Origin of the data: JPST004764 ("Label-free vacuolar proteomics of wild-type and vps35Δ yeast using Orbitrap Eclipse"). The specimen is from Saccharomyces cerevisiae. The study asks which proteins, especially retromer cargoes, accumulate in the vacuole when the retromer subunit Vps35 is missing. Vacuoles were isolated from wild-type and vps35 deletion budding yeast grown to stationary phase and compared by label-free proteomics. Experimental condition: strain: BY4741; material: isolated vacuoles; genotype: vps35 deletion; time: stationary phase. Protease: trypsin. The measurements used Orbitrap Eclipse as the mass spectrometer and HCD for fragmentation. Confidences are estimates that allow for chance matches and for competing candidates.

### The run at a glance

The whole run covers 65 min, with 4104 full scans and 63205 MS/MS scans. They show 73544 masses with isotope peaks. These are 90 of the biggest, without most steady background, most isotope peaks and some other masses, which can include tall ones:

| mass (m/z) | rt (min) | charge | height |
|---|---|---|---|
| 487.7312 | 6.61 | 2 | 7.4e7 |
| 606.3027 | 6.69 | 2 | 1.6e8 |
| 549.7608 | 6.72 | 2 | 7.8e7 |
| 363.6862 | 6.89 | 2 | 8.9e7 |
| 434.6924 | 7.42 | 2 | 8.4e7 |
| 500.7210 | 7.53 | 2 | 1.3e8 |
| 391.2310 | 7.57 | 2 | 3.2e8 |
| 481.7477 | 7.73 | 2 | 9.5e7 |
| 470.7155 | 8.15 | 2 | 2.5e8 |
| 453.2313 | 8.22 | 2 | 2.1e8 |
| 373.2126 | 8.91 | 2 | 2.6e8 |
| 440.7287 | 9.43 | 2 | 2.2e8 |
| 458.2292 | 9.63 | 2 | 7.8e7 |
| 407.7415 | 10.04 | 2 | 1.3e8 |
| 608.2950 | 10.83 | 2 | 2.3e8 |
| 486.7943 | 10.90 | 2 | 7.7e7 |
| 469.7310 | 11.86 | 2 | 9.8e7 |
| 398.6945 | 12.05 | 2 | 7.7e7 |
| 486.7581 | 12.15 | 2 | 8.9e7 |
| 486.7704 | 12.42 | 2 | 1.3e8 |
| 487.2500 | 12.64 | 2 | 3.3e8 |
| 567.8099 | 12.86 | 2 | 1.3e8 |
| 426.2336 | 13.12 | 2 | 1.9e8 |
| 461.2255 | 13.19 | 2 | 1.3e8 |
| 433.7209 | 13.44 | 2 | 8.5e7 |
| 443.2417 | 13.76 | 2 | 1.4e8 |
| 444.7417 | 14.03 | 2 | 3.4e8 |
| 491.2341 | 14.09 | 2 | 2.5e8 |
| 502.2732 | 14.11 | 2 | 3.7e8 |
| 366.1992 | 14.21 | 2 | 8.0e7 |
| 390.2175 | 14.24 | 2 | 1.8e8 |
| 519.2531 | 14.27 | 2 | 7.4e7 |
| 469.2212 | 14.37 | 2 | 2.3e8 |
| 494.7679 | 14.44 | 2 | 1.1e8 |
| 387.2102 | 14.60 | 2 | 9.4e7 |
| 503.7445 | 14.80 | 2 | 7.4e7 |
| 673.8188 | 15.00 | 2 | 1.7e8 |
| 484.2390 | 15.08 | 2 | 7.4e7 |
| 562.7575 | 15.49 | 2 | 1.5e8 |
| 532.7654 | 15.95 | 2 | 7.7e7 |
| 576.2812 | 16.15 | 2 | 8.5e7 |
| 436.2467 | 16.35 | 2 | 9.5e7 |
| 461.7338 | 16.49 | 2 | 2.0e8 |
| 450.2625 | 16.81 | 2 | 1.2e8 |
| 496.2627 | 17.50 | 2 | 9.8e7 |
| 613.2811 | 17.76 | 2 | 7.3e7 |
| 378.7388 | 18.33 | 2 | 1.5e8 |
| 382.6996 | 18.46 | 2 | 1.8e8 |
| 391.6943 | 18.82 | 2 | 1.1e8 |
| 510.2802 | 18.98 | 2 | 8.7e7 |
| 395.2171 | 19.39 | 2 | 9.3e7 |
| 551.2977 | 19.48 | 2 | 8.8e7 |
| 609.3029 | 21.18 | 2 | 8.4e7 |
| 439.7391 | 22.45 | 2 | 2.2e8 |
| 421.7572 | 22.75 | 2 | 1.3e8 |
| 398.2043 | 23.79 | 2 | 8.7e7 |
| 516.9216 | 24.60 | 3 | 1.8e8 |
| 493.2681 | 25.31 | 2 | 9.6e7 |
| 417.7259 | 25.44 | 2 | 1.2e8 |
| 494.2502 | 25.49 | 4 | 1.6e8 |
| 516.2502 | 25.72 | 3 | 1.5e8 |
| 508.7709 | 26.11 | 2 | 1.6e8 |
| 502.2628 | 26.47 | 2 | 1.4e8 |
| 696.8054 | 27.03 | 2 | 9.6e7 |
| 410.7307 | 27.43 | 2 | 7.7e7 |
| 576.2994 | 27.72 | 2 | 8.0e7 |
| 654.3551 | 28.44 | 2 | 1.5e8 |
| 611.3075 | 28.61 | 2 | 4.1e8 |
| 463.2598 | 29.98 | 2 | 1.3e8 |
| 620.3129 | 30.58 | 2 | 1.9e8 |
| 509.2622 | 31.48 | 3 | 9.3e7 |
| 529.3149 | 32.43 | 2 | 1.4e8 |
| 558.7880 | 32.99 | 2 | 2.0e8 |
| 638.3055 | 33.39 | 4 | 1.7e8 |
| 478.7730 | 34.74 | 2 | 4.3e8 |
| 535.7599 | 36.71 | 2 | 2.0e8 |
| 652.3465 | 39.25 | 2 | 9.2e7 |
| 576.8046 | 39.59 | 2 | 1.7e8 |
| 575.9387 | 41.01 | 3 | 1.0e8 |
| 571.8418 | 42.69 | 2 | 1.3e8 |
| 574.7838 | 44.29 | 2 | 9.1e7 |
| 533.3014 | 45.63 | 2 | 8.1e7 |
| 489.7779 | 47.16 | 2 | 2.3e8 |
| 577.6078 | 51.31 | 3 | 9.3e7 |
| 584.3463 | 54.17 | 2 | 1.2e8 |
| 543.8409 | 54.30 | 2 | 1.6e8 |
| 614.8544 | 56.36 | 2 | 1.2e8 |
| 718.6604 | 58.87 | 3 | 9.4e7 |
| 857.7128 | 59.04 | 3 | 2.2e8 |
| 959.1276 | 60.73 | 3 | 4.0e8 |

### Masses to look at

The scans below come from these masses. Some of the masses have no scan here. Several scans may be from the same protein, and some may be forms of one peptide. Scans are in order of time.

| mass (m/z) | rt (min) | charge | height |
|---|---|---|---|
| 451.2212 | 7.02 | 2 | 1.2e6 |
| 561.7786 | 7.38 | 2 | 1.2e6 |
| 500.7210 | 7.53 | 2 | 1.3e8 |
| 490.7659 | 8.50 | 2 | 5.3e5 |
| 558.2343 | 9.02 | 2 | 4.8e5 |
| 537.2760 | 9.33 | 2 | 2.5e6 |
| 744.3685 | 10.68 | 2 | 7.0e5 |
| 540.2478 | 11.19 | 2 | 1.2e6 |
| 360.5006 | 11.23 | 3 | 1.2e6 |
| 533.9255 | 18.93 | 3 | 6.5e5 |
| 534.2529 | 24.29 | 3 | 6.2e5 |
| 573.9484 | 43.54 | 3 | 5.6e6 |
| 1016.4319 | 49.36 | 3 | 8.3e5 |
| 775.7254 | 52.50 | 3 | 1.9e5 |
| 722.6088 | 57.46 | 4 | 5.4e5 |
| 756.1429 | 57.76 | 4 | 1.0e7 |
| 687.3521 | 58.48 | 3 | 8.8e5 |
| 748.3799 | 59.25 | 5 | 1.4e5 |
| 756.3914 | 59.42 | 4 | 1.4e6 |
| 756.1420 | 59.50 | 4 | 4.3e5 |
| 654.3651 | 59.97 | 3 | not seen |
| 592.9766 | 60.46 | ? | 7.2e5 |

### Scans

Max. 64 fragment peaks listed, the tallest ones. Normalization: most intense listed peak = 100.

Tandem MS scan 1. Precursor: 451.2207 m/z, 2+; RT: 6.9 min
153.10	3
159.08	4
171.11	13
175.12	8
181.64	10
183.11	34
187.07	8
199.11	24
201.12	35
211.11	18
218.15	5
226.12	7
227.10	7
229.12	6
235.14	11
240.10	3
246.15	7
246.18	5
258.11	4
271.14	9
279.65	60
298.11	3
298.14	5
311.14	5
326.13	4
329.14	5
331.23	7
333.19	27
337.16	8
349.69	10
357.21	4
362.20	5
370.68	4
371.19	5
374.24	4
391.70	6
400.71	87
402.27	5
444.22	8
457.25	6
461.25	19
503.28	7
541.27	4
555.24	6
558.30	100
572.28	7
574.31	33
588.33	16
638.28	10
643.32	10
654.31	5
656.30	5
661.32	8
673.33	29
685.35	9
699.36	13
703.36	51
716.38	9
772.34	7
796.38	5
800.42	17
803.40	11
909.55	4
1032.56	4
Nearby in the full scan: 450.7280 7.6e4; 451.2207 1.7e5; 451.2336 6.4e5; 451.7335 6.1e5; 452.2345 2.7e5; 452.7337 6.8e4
Ion assignments: {"internal-SA": 159.08, "y1": 175.12, "a2": 201.12, "b2-H2O": 211.11, "internal-PQ": 226.12, "b2": 229.12, "y2": 246.15, "y5-NH3++": 271.14, "y5++": 279.65, "b3-H2O": 326.13, "y3": 333.19, "y6++": 337.16, "y4-NH3": 444.22, "y4": 461.25, "y5-NH3": 541.27, "y5": 558.30, "b6-H2O": 638.28, "y6": 673.33}
Candidate: EVDPQSAR, secure
Protein: Protein SDS24 (SDS24, P38314)

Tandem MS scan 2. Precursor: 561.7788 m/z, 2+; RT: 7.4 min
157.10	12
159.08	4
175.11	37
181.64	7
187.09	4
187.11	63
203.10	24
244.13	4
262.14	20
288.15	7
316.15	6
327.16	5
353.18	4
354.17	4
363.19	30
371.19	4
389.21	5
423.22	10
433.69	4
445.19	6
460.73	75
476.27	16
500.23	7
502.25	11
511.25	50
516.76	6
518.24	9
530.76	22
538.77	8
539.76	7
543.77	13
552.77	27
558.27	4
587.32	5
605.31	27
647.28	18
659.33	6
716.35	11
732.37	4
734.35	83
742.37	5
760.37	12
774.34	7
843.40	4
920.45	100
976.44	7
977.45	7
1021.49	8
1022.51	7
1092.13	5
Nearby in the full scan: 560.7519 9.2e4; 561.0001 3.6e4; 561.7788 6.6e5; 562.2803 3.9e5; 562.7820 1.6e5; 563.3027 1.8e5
Ion assignments: {"a2": 175.11, "b2": 203.10, "y2-H2O": 244.13, "y2": 262.14, "internal-TK(cm)": 288.15, "internal-K(cm)E": 316.15, "y3": 363.19, "b3-H2O": 371.19, "b3": 389.21, "y7++": 460.73, "y4": 476.27, "b4-H2O": 500.23, "y8-H2O++": 502.25, "y8++": 511.25, "b4": 518.24, "precursor-H2O++": 552.77, "internal-K(cm)EEI": 558.27, "y5": 605.31, "b5": 647.28, "y6-H2O": 716.35, "a6": 732.37, "y6": 734.35, "b6": 760.37, "b7-H2O": 843.40, "y7": 920.45, "b8": 976.44, "b8 isotope": 977.45}
Candidate: TTK(cm)EEITDK, favoured
Protein: V-type proton ATPase subunit F (VMA7, P39111), if the peptide is right

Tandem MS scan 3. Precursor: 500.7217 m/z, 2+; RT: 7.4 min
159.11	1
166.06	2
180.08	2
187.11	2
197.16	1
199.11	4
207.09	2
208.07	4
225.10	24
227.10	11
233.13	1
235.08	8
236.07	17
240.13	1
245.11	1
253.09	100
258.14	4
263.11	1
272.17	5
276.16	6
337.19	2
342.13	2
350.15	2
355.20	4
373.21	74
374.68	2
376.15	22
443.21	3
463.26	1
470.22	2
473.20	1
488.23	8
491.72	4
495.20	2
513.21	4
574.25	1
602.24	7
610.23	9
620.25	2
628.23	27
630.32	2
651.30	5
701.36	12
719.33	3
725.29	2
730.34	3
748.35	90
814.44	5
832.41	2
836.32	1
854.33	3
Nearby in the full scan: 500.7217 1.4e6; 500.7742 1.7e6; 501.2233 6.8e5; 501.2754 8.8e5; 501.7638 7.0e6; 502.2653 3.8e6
Ion assignments: {"internal-PE-CO": 199.11, "a2": 225.10, "internal-PE": 227.10, "b2-H2O": 235.08, "b2": 253.09, "y2-H2O": 258.14, "y2": 276.16, "internal-DPE": 342.13, "b3": 350.15, "y3-H2O": 355.20, "y3": 373.21, "y6++": 374.68, "internal-PYD": 376.15, "y7++": 443.21, "y4-H2O": 470.22, "internal-PYDP": 473.20, "y4": 488.23, "precursor-H2O++": 491.72, "b4-H2O": 495.20, "b4": 513.21, "internal-PYDPE": 602.24, "b5-H2O": 610.23, "b5": 628.23, "y5": 651.30, "b6": 725.29, "y6-H2O": 730.34, "y6": 748.35, "b7-H2O": 836.32, "b7": 854.33}
Candidate: DHPYDPEK, secure
Protein: V-type proton ATPase subunit F (VMA7, P39111)

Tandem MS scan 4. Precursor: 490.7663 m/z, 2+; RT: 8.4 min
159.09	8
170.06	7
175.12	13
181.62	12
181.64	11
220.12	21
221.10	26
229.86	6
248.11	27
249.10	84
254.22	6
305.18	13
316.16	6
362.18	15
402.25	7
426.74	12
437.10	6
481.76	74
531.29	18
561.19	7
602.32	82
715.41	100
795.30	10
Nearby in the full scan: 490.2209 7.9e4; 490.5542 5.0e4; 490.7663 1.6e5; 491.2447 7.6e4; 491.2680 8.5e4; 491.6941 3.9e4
Ion assignments: {"y1": 175.12, "b2-H2O": 248.11, "b2-NH3": 249.10, "b3-NH3": 362.18, "y3": 402.25, "y7++": 426.74, "precursor-H2O++": 481.76, "y4": 531.29, "y5": 602.32, "y6": 715.41}
Candidate: QHIAENIR, secure
Protein: V-type proton ATPase subunit F (VMA7, P39111)

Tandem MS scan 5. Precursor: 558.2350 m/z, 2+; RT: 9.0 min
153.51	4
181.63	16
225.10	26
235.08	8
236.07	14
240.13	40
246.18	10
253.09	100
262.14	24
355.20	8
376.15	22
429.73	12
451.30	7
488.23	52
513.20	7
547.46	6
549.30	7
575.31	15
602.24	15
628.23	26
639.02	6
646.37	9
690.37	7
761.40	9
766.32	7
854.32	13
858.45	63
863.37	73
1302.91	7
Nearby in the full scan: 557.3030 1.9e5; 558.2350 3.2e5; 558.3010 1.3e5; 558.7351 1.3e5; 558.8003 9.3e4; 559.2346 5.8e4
Relative to scan 3, the neutral mass is about 115.03 Da heavier. Shared peaks include that scan's b2, b4, b5 and b7. Shifted by that mass: scan 3's y3 to 488.23 (y4 here), y5 to 766.32 (y6 here), y6 to 863.37 (y7 here).
Ion assignments: {"a2": 225.10, "b2-H2O": 235.08, "b2": 253.09, "y2": 262.14, "internal-PEK": 355.20, "internal-PYD": 376.15, "y4": 488.23, "b4": 513.20, "internal-PYDPE": 602.24, "b5": 628.23, "y6": 766.32, "b7": 854.32, "y7": 863.37}
Candidate: DHPYDPEKD, secure
Protein: V-type proton ATPase subunit F (VMA7, P39111)

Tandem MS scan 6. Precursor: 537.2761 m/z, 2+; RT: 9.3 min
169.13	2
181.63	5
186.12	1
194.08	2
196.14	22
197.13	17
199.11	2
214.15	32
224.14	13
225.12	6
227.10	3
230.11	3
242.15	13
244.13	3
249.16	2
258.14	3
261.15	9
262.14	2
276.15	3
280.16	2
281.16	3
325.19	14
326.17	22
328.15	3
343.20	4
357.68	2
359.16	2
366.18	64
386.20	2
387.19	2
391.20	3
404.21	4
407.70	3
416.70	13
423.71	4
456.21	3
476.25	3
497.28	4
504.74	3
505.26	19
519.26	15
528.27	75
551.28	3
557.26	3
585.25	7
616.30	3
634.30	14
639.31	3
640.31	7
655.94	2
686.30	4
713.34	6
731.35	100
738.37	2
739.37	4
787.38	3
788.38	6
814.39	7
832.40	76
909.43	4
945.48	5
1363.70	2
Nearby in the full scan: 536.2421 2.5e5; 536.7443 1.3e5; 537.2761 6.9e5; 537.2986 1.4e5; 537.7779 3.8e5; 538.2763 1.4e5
Ion assignments: {"internal-TP": 199.11, "a2": 214.15, "b2-H2O": 224.14, "b2-NH3": 225.12, "internal-PE": 227.10, "internal-TQ": 230.11, "b2": 242.15, "y4-H2O++": 244.13, "y2-H2O": 258.14, "y2": 276.15, "b3-H2O": 325.19, "b3-NH3": 326.17, "internal-TPE": 328.15, "b3": 343.20, "internal-ETQ": 359.16, "y6++": 366.18, "y3-H2O": 386.20, "y3-NH3": 387.19, "y3": 404.21, "y7-H2O++": 407.70, "y7++": 416.70, "internal-PETQ": 456.21, "y4": 505.26, "precursor-H2O++": 528.27, "b5-H2O": 551.28, "internal-PETQE": 585.25, "y5-H2O": 616.30, "y5": 634.30, "y6-H2O": 713.34, "y6": 731.35, "y7-H2O": 814.39, "y7": 832.40, "b8-H2O": 909.43, "y8": 945.48}
Candidate: QITPETQEK, secure
Protein: V-type proton ATPase subunit F (VMA7, P39111)

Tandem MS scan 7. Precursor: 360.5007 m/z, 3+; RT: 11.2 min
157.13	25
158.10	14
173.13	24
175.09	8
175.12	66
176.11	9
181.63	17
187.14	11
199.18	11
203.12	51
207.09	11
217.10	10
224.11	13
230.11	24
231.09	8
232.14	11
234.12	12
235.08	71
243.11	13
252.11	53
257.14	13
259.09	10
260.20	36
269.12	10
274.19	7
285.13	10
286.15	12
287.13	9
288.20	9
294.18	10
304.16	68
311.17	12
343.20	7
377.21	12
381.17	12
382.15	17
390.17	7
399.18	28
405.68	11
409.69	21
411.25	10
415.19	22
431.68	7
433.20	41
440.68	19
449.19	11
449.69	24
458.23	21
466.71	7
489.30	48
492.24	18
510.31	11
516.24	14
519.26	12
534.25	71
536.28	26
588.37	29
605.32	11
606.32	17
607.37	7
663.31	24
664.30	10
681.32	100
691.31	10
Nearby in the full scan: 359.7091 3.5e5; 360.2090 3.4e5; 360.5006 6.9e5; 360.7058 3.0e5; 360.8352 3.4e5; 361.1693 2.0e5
Ion assignments: {"y1": 175.12, "a2": 234.12, "y2-H2O": 286.15, "y2-NH3": 287.13, "y2": 304.16, "b3-H2O": 381.17, "b3-NH3": 382.15, "b3": 399.18, "y6++": 409.69, "y3-H2O": 415.19, "y3": 433.20, "y7++": 466.71, "y4-H2O": 516.24, "y4": 534.25, "y5-H2O": 663.31, "y5": 681.32}
Candidate: FNHFTEER, secure
Protein: V-type proton ATPase subunit F (VMA7, P39111)

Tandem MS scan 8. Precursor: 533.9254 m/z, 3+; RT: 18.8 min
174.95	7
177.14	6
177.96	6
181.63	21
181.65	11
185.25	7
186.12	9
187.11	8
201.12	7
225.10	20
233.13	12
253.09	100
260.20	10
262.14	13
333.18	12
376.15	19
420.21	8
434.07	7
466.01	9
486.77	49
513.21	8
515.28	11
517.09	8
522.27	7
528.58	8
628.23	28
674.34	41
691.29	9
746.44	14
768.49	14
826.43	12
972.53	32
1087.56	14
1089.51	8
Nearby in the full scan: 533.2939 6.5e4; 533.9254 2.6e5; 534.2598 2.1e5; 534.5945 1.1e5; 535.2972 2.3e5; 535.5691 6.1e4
Ion assignments: {"internal-SV": 187.11, "a2": 225.10, "b2": 253.09, "y2": 260.20, "internal-PYD": 376.15, "y8++": 486.77, "b4": 513.21, "b5": 628.23, "y11++": 674.34, "y6": 746.44, "y8": 972.53, "y9": 1087.56}
Candidate: DHPYDPEK(cam)DSVLK, outside chance
Protein: V-type proton ATPase subunit F (VMA7, P39111), if the peptide is right

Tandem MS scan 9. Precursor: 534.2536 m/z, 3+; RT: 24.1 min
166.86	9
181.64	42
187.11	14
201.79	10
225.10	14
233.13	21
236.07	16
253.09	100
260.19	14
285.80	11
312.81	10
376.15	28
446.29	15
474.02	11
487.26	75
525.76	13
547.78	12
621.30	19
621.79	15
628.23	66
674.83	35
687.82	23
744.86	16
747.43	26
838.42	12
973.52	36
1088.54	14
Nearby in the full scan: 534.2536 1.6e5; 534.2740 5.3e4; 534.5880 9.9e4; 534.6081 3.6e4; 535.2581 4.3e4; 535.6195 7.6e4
Relative to scan 5, this peptide measures about 485.28 Da heavier. Recurring here: that scan's b2 and b5. Moved by the same mass: scan 5's y4 to 973.52 (y8 here).
Ion assignments: {"internal-SV": 187.11, "a2": 225.10, "b2": 253.09, "y2": 260.19, "internal-PYD": 376.15, "y4": 446.29, "y8++": 487.26, "b5": 628.23, "y11++": 674.83, "y8": 973.52, "y9": 1088.54}
Candidate: DHPYDPEK(cm)DSVLK, favoured
Protein: V-type proton ATPase subunit F (VMA7, P39111), if the peptide is right

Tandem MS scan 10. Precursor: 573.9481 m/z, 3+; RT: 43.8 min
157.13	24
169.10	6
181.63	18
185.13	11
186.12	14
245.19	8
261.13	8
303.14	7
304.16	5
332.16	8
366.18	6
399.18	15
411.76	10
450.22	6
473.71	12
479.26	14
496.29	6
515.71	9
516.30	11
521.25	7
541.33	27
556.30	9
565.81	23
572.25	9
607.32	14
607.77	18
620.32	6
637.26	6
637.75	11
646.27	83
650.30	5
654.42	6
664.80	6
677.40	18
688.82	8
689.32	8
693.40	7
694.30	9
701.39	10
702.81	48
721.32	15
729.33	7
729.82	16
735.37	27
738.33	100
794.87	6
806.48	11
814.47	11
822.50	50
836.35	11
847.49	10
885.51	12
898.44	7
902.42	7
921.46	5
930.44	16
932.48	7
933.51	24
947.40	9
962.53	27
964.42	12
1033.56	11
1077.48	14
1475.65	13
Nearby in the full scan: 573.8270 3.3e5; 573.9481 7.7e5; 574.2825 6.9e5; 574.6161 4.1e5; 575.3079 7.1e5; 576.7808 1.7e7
Ion assignments: {"y2": 245.19, "b3": 399.18, "b10-H2O++": 637.26, "b10-NH3++": 637.75, "b10++": 646.27, "b11-NH3++": 694.30, "b11++": 702.81, "b12-H2O++": 729.33, "b12-NH3++": 729.82, "b12++": 738.33, "b13++": 794.87, "b12": 1475.65}
Candidate: FNHFTEERDDIAIL, favoured
Protein: V-type proton ATPase subunit F (VMA7, P39111), if the peptide is right

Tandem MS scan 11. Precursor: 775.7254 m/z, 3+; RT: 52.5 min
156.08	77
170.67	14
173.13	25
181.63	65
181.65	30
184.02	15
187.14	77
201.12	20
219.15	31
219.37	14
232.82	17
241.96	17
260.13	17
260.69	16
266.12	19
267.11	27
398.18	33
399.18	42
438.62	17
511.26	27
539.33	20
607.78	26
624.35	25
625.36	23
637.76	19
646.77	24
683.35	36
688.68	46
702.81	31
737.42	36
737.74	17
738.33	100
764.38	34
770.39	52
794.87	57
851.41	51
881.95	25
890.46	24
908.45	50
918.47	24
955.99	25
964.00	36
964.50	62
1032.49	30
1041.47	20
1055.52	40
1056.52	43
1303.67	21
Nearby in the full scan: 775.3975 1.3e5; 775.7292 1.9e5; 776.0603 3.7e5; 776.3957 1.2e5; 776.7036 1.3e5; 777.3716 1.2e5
Ion assignments: {"y1": 156.08, "y2-H2O": 266.12, "y2-NH3": 267.11, "y3": 398.18, "b3": 399.18, "y4": 511.26, "y5": 624.35, "b10-NH3++": 637.76, "y17+++": 688.68, "b11++": 702.81, "y6": 737.42, "b12++": 738.33, "b13++": 794.87, "b14++": 851.41, "y15-NH3++": 881.95, "y15++": 890.46, "b16-NH3++": 955.99, "y16++": 964.00, "b16++": 964.50}
Candidate: FNHFTEERDDIAILLINQH, secure
Protein: V-type proton ATPase subunit F (VMA7, P39111)

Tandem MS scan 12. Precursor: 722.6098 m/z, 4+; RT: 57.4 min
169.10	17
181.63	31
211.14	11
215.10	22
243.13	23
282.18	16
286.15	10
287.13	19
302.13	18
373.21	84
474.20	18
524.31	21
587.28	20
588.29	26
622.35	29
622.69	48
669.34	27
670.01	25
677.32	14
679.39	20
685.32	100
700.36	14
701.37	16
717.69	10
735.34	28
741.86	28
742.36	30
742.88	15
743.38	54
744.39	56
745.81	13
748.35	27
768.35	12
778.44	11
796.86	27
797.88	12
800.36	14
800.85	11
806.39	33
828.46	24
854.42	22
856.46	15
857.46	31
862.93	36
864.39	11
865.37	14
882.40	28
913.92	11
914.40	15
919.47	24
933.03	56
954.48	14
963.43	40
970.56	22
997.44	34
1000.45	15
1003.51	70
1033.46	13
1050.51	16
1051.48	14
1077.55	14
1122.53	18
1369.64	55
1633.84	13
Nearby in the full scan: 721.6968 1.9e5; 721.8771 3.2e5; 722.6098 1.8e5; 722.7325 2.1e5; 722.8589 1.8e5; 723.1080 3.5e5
Ion assignments: {"internal-PA": 169.10, "internal-IP": 211.14, "b2": 215.10, "internal-LE": 243.13, "internal-PAI": 282.18, "internal-TNA": 287.13, "b3": 302.13, "y3": 373.21, "internal-PAILE": 524.31, "y17+++": 669.34, "y11++": 685.32, "b7": 735.34, "y12++": 741.86, "y12++ isotope": 742.36, "y6": 748.35, "y13-NH3++": 797.88, "y13++": 806.39, "y14-NH3++": 854.42, "y14++": 862.93, "b8-H2O": 864.39, "b8-NH3": 865.37, "b8": 882.40, "y15++": 919.47, "y8": 1000.45, "y17++": 1003.51, "b10-NH3": 1033.46, "y11": 1369.64}
Candidate: VDSFTNAFPAILEIPSK(cam)DHPYDPEK, favoured
Protein: V-type proton ATPase subunit F (VMA7, P39111), if the peptide is right

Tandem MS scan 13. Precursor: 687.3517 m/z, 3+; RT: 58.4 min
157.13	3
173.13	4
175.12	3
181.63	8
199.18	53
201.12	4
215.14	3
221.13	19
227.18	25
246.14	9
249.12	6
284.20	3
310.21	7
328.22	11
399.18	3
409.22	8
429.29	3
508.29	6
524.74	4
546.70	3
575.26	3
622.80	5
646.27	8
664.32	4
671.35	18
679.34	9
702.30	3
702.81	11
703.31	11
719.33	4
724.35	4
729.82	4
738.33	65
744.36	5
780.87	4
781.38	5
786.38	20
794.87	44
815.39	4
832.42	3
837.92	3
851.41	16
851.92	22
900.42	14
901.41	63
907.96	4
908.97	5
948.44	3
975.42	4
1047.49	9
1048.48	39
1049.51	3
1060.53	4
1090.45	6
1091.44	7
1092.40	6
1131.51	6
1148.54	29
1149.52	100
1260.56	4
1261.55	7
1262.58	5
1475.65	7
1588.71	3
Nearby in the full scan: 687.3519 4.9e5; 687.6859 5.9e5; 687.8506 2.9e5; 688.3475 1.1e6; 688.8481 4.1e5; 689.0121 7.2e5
Compared with scan 11, this peptide measures about 265.12 Da lighter. Recurring here: scan 11's b3, b11++, b12++, b13++ and b14++. Shifted by that mass: scan 11's y4 to 246.14 (y2 here).
Ion assignments: {"y2": 246.14, "b3": 399.18, "b10++": 646.27, "b11++": 702.81, "b11++ isotope": 703.31, "b12-NH3++": 729.82, "b12++": 738.33, "b13++": 794.87, "b14++": 851.41, "b14++ isotope": 851.92, "b15++": 907.96, "b12": 1475.65}
Candidate: FNHFTEERDDIAILLIN, probable
Protein: V-type proton ATPase subunit F (VMA7, P39111)

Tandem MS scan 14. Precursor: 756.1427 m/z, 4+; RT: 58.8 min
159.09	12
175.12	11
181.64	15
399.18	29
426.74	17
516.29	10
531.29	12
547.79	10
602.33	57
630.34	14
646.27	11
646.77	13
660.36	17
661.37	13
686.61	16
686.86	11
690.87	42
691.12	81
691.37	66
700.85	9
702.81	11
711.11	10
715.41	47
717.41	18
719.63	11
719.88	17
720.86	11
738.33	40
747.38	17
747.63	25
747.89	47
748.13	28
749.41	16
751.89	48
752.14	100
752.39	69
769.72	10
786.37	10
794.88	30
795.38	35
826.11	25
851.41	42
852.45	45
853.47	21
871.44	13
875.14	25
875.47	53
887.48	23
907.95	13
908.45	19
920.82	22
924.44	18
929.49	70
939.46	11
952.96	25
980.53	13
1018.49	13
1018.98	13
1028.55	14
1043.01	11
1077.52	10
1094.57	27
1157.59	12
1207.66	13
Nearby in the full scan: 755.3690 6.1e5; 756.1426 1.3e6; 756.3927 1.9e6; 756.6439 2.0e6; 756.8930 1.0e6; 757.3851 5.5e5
Relative to scan 11, this peptide measures about 696.39 Da heavier. Shared peaks include scan 11's b3, b11++, b12++, b13++ and b14++. Moved by the same mass, divided by the ion's charge: scan 11's y3 to 1094.57 (y9 here), y4 to 1207.66 (y10 here), y17+++ to 920.82 (y23+++ here).
Ion assignments: {"y1": 175.12, "b3": 399.18, "y7++": 426.74, "y4": 531.29, "y9++": 547.79, "y5": 602.33, "b10++": 646.27, "b10++ isotope": 646.77, "y23++++": 690.87, "y23++++ isotope": 691.12, "y23++++ 2nd isotope": 691.37, "b11++": 702.81, "y6": 715.41, "y12++": 717.41, "b12++": 738.33, "y19+++": 749.41, "precursor-NH3++++": 751.89, "precursor-NH3++++ isotope": 752.14, "precursor-NH3++++ 2nd isotope": 752.39, "b19+++": 769.72, "b13++": 794.88, "b13++ isotope": 795.38, "y21+++": 826.11, "b14++": 851.41, "y22+++": 875.14, "y22+++ isotope": 875.47, "b15++": 907.95, "b15++ isotope": 908.45, "y23+++": 920.82, "y8": 980.53, "y9": 1094.57, "y10": 1207.66}
Candidate: FNHFTEERDDIAILLINQHIAENIR, secure
Protein: V-type proton ATPase subunit F (VMA7, P39111)

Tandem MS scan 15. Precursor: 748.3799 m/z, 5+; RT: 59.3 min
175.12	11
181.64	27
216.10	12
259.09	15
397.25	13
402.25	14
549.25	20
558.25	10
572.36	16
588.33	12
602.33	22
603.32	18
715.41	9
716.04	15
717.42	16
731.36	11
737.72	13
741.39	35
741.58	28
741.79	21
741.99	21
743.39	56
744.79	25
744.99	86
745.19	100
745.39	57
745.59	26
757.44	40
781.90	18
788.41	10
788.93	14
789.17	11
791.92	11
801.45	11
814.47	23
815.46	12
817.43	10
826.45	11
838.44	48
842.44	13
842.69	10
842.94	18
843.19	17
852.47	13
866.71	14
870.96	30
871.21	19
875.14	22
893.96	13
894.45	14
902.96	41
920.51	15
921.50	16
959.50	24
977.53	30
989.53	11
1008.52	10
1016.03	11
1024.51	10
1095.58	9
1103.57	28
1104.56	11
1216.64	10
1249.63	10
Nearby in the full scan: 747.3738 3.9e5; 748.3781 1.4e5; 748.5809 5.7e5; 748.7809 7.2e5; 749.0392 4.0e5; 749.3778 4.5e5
Against scan 14, this peptide measures about 716.32 Da heavier. Shared peaks include scan 14's y1, y5, y6, y12++ and y22+++.
Ion assignments: {"y1": 175.12, "b2": 259.09, "y3": 402.25, "b9-H2O++": 549.25, "b9++": 558.25, "y5": 602.33, "y6": 715.41, "y12++": 717.42, "precursor-H2O^5": 744.79, "precursor-NH3^5": 744.99, "precursor-NH3^5 isotope": 745.19, "precursor-NH3^5 2nd isotope": 745.39, "precursor-NH3^5 3rd isotope": 745.59, "y7": 852.47, "y22+++": 875.14, "b25+++": 1008.52}
Candidate: EEITDKFN(deam)HFTEERDDIAILLINQHIAENIR, favoured or EEITDKFNHFTEERDDIAILLIN(deam)QHIAENIR, outside chance
Protein: V-type proton ATPase subunit F (VMA7, P39111)

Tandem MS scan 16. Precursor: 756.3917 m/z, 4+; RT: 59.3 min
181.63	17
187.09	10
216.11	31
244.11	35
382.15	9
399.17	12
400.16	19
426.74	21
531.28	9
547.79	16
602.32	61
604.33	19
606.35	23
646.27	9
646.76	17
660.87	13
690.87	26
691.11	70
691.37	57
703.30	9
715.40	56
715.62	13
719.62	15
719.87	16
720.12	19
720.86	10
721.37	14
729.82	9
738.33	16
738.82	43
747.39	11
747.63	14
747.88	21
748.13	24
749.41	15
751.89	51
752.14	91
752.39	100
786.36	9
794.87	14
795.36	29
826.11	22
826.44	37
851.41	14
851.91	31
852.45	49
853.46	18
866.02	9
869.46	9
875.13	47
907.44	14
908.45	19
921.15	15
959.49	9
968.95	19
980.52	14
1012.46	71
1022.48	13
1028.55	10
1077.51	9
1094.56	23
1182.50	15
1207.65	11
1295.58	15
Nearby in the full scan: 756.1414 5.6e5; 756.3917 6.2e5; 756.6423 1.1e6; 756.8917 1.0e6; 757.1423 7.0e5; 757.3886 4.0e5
Compared with scan 14, this peptide measures about 1.00 Da heavier. Recurring here: scan 14's y8, y9, y9++, y10, y19+++, y21+++, y22+++ and y23++++. Shifted by that mass, divided by the ion's charge: scan 14's b3 to 400.16, b10++ to 646.76, b11++ to 703.30, b12++ to 738.82, b13++ to 795.36.
Ion assignments: {"b3-H2O": 382.15, "b3": 400.16, "y7++": 426.74, "y4": 531.28, "y9++": 547.79, "y5": 602.32, "y10++": 604.33, "b10++": 646.76, "y11++": 660.87, "y23++++": 690.87, "y23++++ isotope": 691.11, "y23++++ 2nd isotope": 691.37, "b11++": 703.30, "y6": 715.40, "y24++++": 719.62, "y24++++ isotope": 719.87, "y24++++ 2nd isotope": 720.12, "b12-H2O++": 729.82, "b12++": 738.82, "y19+++": 749.41, "precursor-H2O++++": 751.89, "precursor-NH3++++": 752.14, "precursor-NH3++++ isotope": 752.39, "b13-H2O++": 786.36, "b13++": 795.36, "y21+++": 826.11, "y21+++ isotope": 826.44, "b14++": 851.91, "y15++": 866.02, "y22+++": 875.13, "b15++": 908.45, "y8": 980.52, "b18-NH3++": 1077.51, "y9": 1094.56, "y10": 1207.65}
Candidate: FN(deam)HFTEERDDIAILLINQHIAENIR, favoured or FNHFTEERDDIAILLINQHIAENIR at M+1, outside chance
Deamidation and a 13C precursor both add about 1 Da.
Protein: V-type proton ATPase subunit F (VMA7, P39111)

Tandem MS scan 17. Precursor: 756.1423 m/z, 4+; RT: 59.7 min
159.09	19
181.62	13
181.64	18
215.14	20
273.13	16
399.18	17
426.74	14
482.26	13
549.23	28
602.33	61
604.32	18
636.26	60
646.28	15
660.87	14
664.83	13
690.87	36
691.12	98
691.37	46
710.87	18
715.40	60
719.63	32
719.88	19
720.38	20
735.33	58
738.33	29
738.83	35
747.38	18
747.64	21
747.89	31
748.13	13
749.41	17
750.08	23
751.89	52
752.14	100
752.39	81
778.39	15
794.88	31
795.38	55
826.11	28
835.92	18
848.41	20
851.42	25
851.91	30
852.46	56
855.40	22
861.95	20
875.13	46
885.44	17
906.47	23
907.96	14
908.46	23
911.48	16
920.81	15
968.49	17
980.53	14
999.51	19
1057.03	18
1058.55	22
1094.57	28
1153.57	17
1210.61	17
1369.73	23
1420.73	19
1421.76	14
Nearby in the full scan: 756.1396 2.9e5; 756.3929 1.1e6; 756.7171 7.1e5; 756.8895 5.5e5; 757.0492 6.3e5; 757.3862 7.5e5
The same precursor as scan 14. Shared peaks include that scan's y7++, y8, y9, y19+++, y21+++, y22+++, y23+++ and y23++++.
Ion assignments: {"b3": 399.18, "y7++": 426.74, "y8-NH3++": 482.26, "y5": 602.33, "y10++": 604.32, "b10++": 646.28, "y11++": 660.87, "y23++++": 690.87, "y23++++ isotope": 691.12, "y23++++ 2nd isotope": 691.37, "y6": 715.40, "b12++": 738.33, "b12++ isotope": 738.83, "y19+++": 749.41, "precursor-NH3++++": 751.89, "precursor-NH3++++ isotope": 752.14, "precursor-NH3++++ 2nd isotope": 752.39, "b13++": 794.88, "b13++ isotope": 795.38, "y21+++": 826.11, "b14++": 851.42, "b14++ isotope": 851.91, "y7": 852.46, "y22+++": 875.13, "b15++": 907.96, "b15++ isotope": 908.46, "y23+++": 920.81, "y8": 980.53, "y9": 1094.57, "b20++": 1210.61}
Candidate: FNHFTEERDDIAILLINQHIAENIR, secure
Protein: V-type proton ATPase subunit F (VMA7, P39111)

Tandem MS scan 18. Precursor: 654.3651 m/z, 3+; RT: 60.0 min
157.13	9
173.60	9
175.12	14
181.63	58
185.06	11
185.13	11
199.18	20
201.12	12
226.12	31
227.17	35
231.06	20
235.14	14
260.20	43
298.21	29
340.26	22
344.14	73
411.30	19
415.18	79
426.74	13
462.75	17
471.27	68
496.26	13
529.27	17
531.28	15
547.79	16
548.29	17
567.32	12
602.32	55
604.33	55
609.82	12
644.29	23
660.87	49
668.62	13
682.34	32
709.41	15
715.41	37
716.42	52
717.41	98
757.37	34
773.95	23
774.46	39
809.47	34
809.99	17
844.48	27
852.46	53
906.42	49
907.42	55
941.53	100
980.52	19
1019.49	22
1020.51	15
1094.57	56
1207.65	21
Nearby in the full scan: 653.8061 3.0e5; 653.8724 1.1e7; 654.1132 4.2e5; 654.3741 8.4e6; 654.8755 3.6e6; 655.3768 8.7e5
Against scan 4, this peptide measures about 980.56 Da heavier. The peaks in common include that scan's y1, y4, y5, y6 and y7++.
Ion assignments: {"internal-IA-CO": 157.13, "y1": 175.12, "internal-IA": 185.13, "internal-IL-CO": 199.18, "internal-IL": 227.17, "b2": 231.06, "internal-IAI": 298.21, "internal-ILL": 340.26, "b3": 344.14, "internal-IAIL": 411.30, "b4": 415.18, "y7++": 426.74, "y4": 531.28, "y9++": 547.79, "y9++ isotope": 548.29, "y5": 602.32, "y10++": 604.33, "y11++": 660.87, "y6": 715.41, "y12++": 717.41, "y13++": 773.95, "y13++ isotope": 774.46, "y14++": 809.47, "y7": 852.46, "y8": 980.52, "y9": 1094.57, "y10": 1207.65}
Candidate: DDIAILLINQHIAENIR, secure
Protein: V-type proton ATPase subunit F (VMA7, P39111)

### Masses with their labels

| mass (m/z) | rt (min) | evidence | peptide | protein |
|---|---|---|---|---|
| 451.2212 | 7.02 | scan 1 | EVDPQSAR | SDS24 |
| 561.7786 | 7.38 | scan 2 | TTK(cm)EEITDK (uncertain) | VMA7, if the peptide is right |
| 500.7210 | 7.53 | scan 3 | DHPYDPEK | VMA7 |
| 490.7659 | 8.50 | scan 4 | QHIAENIR | VMA7 |
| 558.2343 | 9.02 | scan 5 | DHPYDPEKD | VMA7 |
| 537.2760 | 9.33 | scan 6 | QITPETQEK | VMA7 |
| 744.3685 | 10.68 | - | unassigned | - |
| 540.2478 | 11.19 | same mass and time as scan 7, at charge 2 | FNHFTEER | VMA7 |
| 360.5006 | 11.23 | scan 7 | FNHFTEER | VMA7 |
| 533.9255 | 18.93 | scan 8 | DHPYDPEK(cam)DSVLK (only a guess) | VMA7, if the peptide is right |
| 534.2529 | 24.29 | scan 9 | DHPYDPEK(cm)DSVLK (uncertain) | VMA7, if the peptide is right |
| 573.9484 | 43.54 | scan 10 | FNHFTEERDDIAIL (uncertain) | VMA7, if the peptide is right |
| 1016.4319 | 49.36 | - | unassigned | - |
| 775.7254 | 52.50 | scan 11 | FNHFTEERDDIAILLINQH | VMA7 |
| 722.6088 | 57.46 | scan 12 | VDSFTNAFPAILEIPSK(cam)DHPYDPEK (uncertain) | VMA7, if the peptide is right |
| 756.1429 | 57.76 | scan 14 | FNHFTEERDDIAILLINQHIAENIR | VMA7 |
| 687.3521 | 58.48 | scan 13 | FNHFTEERDDIAILLIN | VMA7 |
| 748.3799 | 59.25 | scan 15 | EEITDKFN(deam)HFTEERDDIAILLINQHIAENIR (uncertain) | VMA7 |
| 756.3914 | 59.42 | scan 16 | FN(deam)HFTEERDDIAILLINQHIAENIR (uncertain) | VMA7 |
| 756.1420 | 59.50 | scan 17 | FNHFTEERDDIAILLINQHIAENIR | VMA7 |
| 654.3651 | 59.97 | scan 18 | DDIAILLINQHIAENIR | VMA7 |
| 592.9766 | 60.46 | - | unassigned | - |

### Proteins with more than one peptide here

- Scans 3, 4, 5, 6, 7, 11, 13, 14, 15, 16, 17 and 18: 10 peptides of V-type proton ATPase subunit F (VMA7, P39111). These scans cover residues 27-35, 48-78 and 98-106 of its 118 residues. Scans 2, 8, 9, 10 and 12 may belong here too.